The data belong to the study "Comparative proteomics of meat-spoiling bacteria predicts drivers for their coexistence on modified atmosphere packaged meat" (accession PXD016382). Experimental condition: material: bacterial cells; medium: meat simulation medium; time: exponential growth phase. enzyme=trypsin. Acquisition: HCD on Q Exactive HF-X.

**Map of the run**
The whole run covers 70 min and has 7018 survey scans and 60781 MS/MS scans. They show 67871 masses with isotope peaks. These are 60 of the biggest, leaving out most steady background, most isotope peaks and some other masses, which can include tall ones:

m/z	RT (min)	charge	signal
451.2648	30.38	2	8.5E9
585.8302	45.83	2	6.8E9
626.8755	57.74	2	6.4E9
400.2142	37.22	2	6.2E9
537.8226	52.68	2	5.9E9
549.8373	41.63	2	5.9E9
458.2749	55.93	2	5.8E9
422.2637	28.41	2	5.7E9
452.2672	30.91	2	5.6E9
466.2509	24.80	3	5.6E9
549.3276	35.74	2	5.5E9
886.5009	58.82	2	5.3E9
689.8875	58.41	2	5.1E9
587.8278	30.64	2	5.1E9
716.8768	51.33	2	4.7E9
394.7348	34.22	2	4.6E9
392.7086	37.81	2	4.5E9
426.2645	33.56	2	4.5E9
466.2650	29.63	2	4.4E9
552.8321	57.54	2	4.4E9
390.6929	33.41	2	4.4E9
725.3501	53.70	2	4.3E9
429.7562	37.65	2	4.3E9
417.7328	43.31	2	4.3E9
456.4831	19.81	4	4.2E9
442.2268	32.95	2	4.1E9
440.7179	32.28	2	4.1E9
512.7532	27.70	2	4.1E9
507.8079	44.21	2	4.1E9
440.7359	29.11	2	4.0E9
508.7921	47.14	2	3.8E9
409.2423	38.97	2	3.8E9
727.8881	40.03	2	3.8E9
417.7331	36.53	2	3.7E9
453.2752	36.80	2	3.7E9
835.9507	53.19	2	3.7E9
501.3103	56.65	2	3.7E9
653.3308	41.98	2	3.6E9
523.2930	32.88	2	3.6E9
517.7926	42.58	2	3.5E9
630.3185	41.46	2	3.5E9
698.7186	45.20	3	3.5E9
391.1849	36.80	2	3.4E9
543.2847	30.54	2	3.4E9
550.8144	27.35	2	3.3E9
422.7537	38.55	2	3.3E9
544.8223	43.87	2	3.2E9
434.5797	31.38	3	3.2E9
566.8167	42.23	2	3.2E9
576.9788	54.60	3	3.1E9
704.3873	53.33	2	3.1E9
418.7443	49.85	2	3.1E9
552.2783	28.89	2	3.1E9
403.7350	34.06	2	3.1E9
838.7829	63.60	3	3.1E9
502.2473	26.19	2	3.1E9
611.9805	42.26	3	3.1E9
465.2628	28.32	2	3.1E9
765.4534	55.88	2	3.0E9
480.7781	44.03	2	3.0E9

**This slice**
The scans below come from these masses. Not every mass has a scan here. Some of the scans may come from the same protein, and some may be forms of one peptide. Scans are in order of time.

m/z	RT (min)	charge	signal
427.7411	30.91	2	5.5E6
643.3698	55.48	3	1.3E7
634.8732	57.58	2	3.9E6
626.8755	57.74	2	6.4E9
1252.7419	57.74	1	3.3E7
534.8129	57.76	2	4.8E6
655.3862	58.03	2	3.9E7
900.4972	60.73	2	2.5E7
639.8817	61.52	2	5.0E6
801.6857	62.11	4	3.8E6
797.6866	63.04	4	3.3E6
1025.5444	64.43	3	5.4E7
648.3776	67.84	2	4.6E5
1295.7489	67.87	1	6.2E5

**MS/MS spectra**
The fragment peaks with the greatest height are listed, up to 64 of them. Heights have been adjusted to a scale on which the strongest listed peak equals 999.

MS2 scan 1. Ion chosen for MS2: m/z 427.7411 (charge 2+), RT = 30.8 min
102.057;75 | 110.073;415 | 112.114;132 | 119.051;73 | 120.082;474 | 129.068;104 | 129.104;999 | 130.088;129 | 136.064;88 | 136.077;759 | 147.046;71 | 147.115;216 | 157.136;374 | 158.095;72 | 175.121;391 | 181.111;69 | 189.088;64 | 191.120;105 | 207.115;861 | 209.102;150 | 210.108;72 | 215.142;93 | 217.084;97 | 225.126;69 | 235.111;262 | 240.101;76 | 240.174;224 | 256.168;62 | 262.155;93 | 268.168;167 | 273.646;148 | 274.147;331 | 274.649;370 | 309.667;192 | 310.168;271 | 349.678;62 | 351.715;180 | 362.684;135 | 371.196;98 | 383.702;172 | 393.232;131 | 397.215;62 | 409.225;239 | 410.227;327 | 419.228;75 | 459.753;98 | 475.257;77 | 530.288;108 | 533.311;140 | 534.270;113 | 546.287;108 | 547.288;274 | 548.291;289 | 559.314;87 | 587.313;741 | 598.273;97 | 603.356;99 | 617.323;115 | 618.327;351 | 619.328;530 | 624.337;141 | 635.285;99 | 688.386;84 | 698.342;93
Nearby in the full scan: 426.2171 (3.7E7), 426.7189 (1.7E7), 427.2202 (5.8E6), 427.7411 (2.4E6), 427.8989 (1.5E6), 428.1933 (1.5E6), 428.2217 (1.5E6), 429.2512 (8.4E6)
Sequences that fit:
* (+26)-LQGHAFR: high
Annotated peaks:
587.313,y5
120.082,imm F
110.073,imm H
175.121,y1
240.174,a2
268.168,b2
112.114,a1
393.232,y3
530.288,y4
698.342,y6-NH3
419.228,prec-NH3^2+
158.095,y1-NH3
349.678,y6-NH3^2+

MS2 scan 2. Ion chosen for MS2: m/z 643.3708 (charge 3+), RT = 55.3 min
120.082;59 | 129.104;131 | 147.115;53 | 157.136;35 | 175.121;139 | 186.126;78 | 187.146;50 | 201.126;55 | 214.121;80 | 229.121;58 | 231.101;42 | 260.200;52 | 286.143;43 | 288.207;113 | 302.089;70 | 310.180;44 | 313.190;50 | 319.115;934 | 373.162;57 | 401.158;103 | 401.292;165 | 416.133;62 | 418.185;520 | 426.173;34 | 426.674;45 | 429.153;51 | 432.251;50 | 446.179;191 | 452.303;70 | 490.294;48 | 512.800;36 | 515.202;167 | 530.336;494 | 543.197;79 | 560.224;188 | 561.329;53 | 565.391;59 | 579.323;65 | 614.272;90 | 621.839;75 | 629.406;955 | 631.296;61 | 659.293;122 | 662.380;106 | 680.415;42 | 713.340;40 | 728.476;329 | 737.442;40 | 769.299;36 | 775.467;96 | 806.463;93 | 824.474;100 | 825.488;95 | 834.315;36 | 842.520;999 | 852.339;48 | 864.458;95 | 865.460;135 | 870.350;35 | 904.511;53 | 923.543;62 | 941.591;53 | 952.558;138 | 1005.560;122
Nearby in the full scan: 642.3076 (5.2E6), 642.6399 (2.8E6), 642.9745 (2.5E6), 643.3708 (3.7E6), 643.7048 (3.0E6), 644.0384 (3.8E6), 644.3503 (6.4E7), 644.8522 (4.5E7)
Sequences that fit:
* RVPVIDGSVTELTATLEK: high
Annotated peaks:
129.104,y1-H2O
1005.560,y9
662.380,y6
824.474,b8
775.467,y7
806.463,b8-H2O
452.303,b4
923.543,b9
120.082,b2-NH3^2+
565.391,b5
147.115,y1
904.511,y8
561.329,y5
490.294,y4
680.415,b6
737.442,b7
512.800,b10^2+

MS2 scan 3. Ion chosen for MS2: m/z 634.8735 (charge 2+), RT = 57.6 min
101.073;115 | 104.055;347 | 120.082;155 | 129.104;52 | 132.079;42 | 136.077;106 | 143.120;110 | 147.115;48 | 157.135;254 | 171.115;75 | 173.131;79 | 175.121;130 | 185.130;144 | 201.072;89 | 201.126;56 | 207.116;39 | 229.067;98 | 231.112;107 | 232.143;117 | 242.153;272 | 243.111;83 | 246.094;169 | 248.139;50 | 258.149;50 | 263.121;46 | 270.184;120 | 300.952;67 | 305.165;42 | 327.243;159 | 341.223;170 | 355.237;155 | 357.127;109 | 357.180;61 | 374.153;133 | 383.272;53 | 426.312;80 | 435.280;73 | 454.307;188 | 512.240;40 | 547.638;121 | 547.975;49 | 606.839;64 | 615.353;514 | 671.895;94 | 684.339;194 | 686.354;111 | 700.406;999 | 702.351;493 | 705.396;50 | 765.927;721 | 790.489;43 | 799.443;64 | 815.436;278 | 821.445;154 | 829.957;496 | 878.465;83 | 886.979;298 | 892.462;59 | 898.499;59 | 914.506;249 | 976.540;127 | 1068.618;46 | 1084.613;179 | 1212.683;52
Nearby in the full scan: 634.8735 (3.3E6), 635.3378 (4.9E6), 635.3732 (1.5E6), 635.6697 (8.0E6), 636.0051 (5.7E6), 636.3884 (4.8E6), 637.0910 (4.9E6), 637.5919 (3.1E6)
Sequences that fit:
* AIGLVIP(ox)ELDGR: moderate
Annotated peaks:
702.351,y6
815.436,y7
242.153,b3
157.135,a2
914.506,y8
684.339,y6-H2O
454.307,b5
1084.613,y10
327.243,a4
355.237,b4
185.130,b2
175.121,y1
270.184,GLV internal
232.143,y2
426.312,a5
383.272,IGLV internal

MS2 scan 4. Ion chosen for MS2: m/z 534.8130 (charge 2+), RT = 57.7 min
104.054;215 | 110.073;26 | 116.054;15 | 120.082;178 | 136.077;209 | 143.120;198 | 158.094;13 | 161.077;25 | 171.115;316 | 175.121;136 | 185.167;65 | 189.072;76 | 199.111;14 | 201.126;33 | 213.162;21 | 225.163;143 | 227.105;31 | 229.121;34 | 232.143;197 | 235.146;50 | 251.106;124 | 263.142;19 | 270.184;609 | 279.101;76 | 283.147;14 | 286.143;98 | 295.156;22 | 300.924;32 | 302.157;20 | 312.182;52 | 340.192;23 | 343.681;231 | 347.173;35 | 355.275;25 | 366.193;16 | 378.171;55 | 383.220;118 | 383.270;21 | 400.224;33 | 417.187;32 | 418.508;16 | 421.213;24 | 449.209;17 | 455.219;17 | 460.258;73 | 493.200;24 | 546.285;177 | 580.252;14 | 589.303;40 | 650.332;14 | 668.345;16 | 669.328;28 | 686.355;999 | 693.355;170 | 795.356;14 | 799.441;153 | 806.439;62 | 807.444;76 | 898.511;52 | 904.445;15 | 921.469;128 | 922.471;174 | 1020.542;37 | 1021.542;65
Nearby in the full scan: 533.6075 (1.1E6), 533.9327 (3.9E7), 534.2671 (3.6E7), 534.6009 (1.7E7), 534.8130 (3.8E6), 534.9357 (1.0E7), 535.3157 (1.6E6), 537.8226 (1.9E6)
Sequences that fit:
* GLVIPELDGR: very high
Annotated peaks:
686.355,y6
270.184,b3
171.115,b2
343.681,y6^2+
143.120,a2
232.143,y2
799.441,y7
175.121,y1
286.143,LDG internal
460.258,y4
185.167,LV-CO internal
898.511,y8
589.303,y5
347.173,y3
229.121,LD internal
400.224,y7^2+
201.126,LD-CO internal
227.105,PE internal
669.328,y6-NH3
355.275,a4
340.192,IPE internal
295.156,y5^2+
213.162,LV internal
383.270,b4
455.219,PELD internal
668.345,y6-H2O
199.111,PE-CO internal
158.094,y1-NH3

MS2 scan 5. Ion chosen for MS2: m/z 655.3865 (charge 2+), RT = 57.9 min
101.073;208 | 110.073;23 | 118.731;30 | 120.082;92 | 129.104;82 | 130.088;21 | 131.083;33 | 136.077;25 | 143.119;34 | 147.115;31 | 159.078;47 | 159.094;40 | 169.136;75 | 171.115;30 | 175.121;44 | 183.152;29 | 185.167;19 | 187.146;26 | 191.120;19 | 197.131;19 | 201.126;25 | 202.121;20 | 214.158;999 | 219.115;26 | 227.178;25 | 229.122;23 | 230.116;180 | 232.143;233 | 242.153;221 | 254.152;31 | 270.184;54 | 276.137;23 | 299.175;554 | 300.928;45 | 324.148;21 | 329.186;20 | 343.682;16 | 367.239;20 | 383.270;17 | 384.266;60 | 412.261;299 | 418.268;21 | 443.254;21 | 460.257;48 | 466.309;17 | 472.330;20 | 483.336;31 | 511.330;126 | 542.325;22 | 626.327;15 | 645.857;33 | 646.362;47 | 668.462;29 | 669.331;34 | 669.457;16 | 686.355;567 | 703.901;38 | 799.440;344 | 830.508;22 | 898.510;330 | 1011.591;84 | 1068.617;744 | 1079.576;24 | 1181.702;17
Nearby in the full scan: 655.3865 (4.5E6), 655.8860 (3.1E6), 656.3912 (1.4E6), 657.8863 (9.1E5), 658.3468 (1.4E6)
Against scan 4, the neutral mass is about 241.15 Da heavier. Recurring here: scan 4's y1, y2, y4, y6, y6^2+, y7 and y8. Moved by the same mass: scan 4's b2 to 412.261 (b4 here), b3 to 511.330 (b5 here).
Sequences that fit:
* (cam)-AIGLVIPELDGR: high
Annotated peaks:
214.158,a2
1068.617,y10
686.355,y6
299.175,b3
799.440,y7
898.510,y8
412.261,b4
232.143,y2
242.153,b2
101.073,a1
511.330,b5
1011.591,y9
384.266,a4
270.184,GLV internal
460.257,y4
175.121,y1
143.119,IG-CO internal
669.331,y6-NH3
483.336,a5
171.115,IG internal
201.126,LD-CO internal
229.122,LD internal
383.270,IGLV internal
1181.702,y11
343.682,y6^2+

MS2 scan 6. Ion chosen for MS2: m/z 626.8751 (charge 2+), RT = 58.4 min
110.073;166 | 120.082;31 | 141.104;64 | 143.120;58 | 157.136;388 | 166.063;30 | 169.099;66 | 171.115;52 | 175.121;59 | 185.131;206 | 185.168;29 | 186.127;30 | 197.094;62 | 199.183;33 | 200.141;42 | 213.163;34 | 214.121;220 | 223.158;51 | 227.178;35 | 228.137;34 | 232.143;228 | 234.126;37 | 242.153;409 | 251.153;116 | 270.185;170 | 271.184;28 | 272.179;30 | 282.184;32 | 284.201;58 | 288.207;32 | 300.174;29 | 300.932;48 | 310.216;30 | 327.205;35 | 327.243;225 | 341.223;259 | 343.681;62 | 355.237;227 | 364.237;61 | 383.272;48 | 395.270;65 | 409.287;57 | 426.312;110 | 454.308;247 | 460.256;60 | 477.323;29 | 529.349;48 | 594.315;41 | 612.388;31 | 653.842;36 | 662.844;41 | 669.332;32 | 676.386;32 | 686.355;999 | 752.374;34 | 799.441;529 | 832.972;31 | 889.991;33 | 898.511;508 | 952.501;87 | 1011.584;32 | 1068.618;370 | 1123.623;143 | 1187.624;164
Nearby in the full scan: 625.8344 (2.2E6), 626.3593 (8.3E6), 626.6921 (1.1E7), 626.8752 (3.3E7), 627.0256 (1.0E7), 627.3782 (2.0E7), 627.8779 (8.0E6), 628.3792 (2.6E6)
Against scan 5, this peptide measures about 57.02 Da lighter. The peaks in common include scan 5's y1, y2, y4, y6, y6^2+, y7, y8 and y10. Moved by the same mass: that scan's b2 to 185.131, b3 to 242.153, b4 to 355.237, b5 to 454.308.
Sequences that fit:
* AIGLVIPELDGR: very high
Annotated peaks:
686.355,y6
799.441,y7
898.511,y8
242.153,b3
157.136,a2
1068.618,y10
454.308,b5
232.143,y2
355.237,b4
327.243,a4
185.131,b2
270.185,GLV internal
426.312,a5
343.681,y6^2+
460.256,y4
175.121,y1
284.201,IGL internal
143.120,IG-CO internal
171.115,IG internal
383.272,IGLV internal
213.163,LV internal
669.332,y6-NH3
310.216,VIP internal
185.168,LV-CO internal

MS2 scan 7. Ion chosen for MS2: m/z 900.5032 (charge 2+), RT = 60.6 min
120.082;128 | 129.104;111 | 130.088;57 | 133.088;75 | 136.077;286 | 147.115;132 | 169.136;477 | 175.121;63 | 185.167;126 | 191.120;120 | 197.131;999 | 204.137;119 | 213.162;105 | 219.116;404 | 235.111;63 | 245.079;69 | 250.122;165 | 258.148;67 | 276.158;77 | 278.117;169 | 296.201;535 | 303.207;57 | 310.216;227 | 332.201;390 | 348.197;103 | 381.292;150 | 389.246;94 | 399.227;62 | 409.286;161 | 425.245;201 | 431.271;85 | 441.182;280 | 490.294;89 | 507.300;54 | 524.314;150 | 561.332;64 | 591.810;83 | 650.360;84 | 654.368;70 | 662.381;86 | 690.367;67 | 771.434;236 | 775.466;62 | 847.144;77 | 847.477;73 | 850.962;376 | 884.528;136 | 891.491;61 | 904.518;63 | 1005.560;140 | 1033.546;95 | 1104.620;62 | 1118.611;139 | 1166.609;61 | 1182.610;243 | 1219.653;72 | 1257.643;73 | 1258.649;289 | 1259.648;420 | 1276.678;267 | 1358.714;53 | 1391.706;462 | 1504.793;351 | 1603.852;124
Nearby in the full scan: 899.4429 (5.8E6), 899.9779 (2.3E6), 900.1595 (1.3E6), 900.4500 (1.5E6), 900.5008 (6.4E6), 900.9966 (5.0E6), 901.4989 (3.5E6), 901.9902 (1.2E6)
Compared with scan 2, the neutral mass is about 128.10 Da lighter. The peaks in common include scan 2's y1, y4, y5, y6, y7, y8 and y9.
Sequences that fit:
* VPVIDGS(fo)VTELTATLEK: high
Annotated peaks:
197.131,b2
296.201,b3
169.136,a2
1391.706,y13
1259.648,y12-NH3
850.962,y16^2+
1504.793,y14
1276.678,y12
310.216,PVI internal
425.245,PVID internal
409.286,b4
524.314,b5
381.292,a4
1005.560,y9
147.115,y1
185.167,VI-CO internal
1603.852,y15
129.104,y1-H2O
213.162,VI internal
389.246,y3
490.294,y4
662.381,y6
276.158,y2
1219.653,y11
258.148,y2-H2O
561.332,y5
904.518,y8
775.466,y7
1104.620,y10
891.491,prec-H2O^2+
130.088,y1-NH3

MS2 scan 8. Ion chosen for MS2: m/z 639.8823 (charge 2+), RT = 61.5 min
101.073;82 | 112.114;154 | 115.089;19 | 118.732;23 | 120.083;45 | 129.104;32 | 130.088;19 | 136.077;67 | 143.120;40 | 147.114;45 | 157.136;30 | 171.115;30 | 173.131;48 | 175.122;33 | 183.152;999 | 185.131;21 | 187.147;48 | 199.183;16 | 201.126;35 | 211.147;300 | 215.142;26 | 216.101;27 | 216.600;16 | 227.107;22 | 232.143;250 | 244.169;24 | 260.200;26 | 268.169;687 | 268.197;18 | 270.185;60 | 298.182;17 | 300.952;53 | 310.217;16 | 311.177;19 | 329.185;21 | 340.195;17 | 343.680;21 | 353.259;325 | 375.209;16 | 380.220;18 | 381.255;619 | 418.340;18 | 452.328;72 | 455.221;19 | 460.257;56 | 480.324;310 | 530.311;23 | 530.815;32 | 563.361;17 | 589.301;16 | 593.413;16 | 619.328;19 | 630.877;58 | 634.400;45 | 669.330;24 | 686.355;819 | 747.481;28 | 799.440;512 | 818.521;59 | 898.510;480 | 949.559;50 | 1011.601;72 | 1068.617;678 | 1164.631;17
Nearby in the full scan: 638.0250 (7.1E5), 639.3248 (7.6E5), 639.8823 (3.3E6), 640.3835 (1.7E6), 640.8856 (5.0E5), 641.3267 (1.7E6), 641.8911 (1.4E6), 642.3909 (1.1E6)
Compared with scan 6, the neutral mass is about 26.01 Da heavier. The peaks in common include scan 6's y1, y2, y4, y6, y6^2+, y7, y8 and y10. Moved by the same mass: that scan's b2 to 211.147, b3 to 268.169, b4 to 381.255, b5 to 480.324.
Sequences that fit:
* (+26)-AIGLVIPELDGR: high
Annotated peaks:
183.152,a2
686.355,y6
268.169,b3
1068.617,y10
381.255,b4
799.440,y7
898.510,y8
353.259,a4
480.324,b5
211.147,b2
232.143,y2
452.328,a5
1011.601,y9
270.185,GLV internal
630.877,prec-H2O^2+
460.257,y4
143.120,IG-CO internal
175.122,y1
171.115,IG internal
669.330,y6-NH3
227.107,PE internal
343.680,y6^2+
455.221,PELD internal
593.413,b6
310.217,VIP internal
589.301,y5

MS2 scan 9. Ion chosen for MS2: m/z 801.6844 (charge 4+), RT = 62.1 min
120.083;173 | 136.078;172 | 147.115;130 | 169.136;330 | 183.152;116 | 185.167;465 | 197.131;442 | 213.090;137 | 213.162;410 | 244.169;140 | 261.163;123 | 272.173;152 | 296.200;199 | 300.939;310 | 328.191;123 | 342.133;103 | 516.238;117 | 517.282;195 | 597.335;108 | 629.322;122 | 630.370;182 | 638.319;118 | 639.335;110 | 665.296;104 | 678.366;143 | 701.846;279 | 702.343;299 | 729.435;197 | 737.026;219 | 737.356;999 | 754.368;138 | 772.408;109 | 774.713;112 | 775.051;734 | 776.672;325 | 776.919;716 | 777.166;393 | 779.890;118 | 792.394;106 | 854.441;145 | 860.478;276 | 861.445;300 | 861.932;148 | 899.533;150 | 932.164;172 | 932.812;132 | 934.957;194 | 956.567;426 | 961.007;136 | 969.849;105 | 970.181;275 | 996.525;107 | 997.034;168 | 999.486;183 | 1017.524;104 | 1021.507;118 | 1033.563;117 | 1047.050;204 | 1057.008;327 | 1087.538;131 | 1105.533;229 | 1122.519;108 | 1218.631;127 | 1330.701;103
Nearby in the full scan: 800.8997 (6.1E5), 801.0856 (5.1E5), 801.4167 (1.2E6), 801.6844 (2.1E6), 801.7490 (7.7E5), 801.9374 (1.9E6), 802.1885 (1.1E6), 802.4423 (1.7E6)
Sequences that fit:
* VPVIDGSVTELTATLEKEVTVDEVNAAM(ox)KK with an M+1 precursor: high
Annotated peaks:
197.131,b2
169.136,a2
970.181,y27^3+ 13C
1047.050,y19^2+
296.200,b3
997.034,y18^2+ 13C
678.366,y6
961.007,y17^2+
147.115,y1
1218.631,y22^2+
1021.507,y9
1033.563,b20-NH3^2+
996.525,y18^2+
969.849,y27^3+

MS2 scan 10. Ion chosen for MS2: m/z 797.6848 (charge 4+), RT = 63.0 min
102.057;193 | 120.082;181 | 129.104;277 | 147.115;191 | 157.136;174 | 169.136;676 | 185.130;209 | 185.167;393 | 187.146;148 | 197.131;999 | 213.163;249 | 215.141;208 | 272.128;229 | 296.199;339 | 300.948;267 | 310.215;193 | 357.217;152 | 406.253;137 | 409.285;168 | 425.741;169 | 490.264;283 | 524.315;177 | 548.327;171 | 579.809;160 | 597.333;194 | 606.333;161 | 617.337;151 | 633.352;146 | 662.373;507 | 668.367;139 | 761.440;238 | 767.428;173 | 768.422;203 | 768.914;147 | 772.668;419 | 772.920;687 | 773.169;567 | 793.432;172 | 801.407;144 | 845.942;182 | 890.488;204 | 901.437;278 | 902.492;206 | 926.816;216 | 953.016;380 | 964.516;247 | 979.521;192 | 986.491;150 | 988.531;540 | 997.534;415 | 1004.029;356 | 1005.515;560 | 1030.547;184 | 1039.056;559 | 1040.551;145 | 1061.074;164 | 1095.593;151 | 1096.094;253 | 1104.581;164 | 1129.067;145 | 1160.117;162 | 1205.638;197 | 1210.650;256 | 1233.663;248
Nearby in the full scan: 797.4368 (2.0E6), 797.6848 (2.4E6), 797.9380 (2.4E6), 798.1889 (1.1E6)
Sequences that fit:
* VPVIDGSVTELTATLEKEVTVDEVNAAMKK with an M+1 precursor: very high
Annotated peaks:
197.131,b2
772.920,y14-NH3^2+
169.136,a2
1005.515,y9
1039.056,y19^2+
988.531,y18^2+
662.373,y6
772.668,y29^4+
997.534,b10
185.167,VI-CO internal
953.016,y17^2+
296.199,b3
129.104,y1-H2O
1210.650,y22^2+
1096.094,y20^2+ 13C
213.163,VI internal
964.516,y27^3+
761.440,y7
926.816,y26^3+
215.141,LT internal
902.492,y16^2+
890.488,y8
1205.638,y11
310.215,PVI internal
102.057,imm E
979.521,b10-H2O
147.115,y1
1030.547,y19-NH3^2+
845.942,y15^2+
524.315,b5
767.428,b8
548.327,y5
409.285,b4
1104.581,y10
1160.117,y21^2+
357.217,KEV internal
1095.593,y20^2+
187.146,LT-CO internal
668.367,b7
406.253,y3

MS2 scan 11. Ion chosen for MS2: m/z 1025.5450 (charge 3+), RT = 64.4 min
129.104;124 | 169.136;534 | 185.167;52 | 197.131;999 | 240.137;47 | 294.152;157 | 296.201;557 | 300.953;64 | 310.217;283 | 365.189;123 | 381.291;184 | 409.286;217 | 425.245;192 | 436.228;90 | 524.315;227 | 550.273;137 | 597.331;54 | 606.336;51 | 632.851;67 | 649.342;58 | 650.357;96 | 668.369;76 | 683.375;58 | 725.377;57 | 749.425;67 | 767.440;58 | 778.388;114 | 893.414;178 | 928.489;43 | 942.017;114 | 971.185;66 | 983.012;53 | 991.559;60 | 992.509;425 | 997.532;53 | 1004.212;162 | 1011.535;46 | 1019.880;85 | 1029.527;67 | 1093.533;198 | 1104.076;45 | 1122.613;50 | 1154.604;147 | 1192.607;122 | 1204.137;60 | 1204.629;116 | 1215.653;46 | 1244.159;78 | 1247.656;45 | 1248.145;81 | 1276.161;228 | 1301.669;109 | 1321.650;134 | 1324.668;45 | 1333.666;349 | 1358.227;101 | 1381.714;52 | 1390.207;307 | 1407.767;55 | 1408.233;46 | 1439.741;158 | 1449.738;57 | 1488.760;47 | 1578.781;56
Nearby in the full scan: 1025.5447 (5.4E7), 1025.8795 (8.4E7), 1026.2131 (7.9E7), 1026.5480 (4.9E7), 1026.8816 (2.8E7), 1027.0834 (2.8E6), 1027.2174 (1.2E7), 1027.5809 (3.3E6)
Compared with scan 7, this peptide measures about 1274.62 Da heavier. Recurring here: that scan's b2, b3, b4 and b5.
Sequences that fit:
* VPVIDGSVTELTATLEKEVTVDEVNAAM(ox)K: very high
Annotated peaks:
197.131,b2
296.201,b3
169.136,a2
1333.666,y25^2+
1390.207,y26^2+
310.217,PVI internal
1276.161,y24^2+
524.315,b5
409.286,b4
1093.533,y10
425.245,PVID internal
381.291,a4
893.414,y8
1004.212,prec-CH4SO^3+
1439.741,y27^2+
294.152,y2
1154.604,y21^2+
550.273,y5
1321.650,y12
129.104,y1-H2O
365.189,y3
1192.607,y11
1204.629,y22^2+ 13C
778.388,y7
942.017,b18^2+
1301.669,y25-CH4SO^2+
1358.227,y26-CH4SO^2+
650.357,b7-H2O
436.228,y4
1244.159,y24-CH4SO^2+
668.369,b7
749.425,b8-H2O
1204.137,y22^2+
991.559,b19^2+
649.342,y6
767.440,b8
725.377,y13^2+
1449.738,y13
1578.781,y14
983.012,y18^2+
997.532,b10
1381.714,y26-NH3^2+
1215.653,y23-CH4SO^2+
1324.668,y25-H2O^2+
1104.076,y20^2+
1247.656,y23^2+
928.489,y9-CH4SO

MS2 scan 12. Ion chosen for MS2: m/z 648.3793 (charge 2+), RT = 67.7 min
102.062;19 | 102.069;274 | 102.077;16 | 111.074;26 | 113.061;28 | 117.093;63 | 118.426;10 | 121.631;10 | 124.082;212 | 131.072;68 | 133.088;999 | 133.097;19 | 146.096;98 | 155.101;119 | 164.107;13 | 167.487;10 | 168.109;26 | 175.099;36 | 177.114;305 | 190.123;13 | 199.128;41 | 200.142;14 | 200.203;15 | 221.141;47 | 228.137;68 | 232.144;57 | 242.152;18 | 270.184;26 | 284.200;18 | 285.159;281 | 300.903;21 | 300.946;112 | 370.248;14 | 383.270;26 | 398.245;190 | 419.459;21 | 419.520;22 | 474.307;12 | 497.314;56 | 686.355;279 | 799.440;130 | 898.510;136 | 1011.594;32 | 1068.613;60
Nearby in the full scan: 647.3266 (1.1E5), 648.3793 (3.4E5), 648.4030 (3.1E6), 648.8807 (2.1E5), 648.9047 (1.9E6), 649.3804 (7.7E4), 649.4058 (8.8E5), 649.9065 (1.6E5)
Relative to scan 6, this peptide measures about 43.01 Da heavier. The peaks in common include that scan's y2, y6, y7, y8 and y10. Shifted by that mass: that scan's b2 to 228.137, b3 to 285.159, b4 to 398.245, b5 to 497.314.
Sequences that fit:
* (carb)-AIGLVIPELDGR: high
Annotated peaks:
285.159,b3
686.355,y6
398.245,b4
898.510,y8
799.440,y7
228.137,b2
1068.613,y10
232.144,y2
497.314,b5
1011.594,y9
383.270,IGLV internal
270.184,GLV internal
284.200,IGL internal
200.142,a2
370.248,a4

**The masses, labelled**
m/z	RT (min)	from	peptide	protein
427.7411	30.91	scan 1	(+26)-LQGHAFR	gap
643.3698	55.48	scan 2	RVPVIDGSVTELTATLEK	gap
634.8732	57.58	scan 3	AIGLVIP(ox)ELDGR (uncertain)	gap, if the peptide is right
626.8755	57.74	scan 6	AIGLVIPELDGR	gap
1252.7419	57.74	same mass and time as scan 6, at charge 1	AIGLVIPELDGR	gap
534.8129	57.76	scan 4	GLVIPELDGR	gap
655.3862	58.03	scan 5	(cam)-AIGLVIPELDGR	gap
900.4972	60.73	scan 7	VPVIDGS(fo)VTELTATLEK	gap
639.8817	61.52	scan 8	(+26)-AIGLVIPELDGR	gap
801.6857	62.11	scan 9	VPVIDGSVTELTATLEKEVTVDEVNAAM(ox)KK with an M+1 precursor	gap
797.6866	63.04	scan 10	VPVIDGSVTELTATLEKEVTVDEVNAAMKK with an M+1 precursor	gap
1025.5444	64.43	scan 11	VPVIDGSVTELTATLEKEVTVDEVNAAM(ox)K	gap
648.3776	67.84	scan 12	(carb)-AIGLVIPELDGR	gap
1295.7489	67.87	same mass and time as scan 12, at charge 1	(carb)-AIGLVIPELDGR	gap

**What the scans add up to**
- Scans 1, 2, 4, 5, 6, 7, 8, 9, 10, 11 and 12: 7 peptides of Glyceraldehyde-3-phosphate dehydrogenase (gap, A0AB35FY40). These scans cover residues 221-269 of its 338 residues. Scan 3 may belong here too.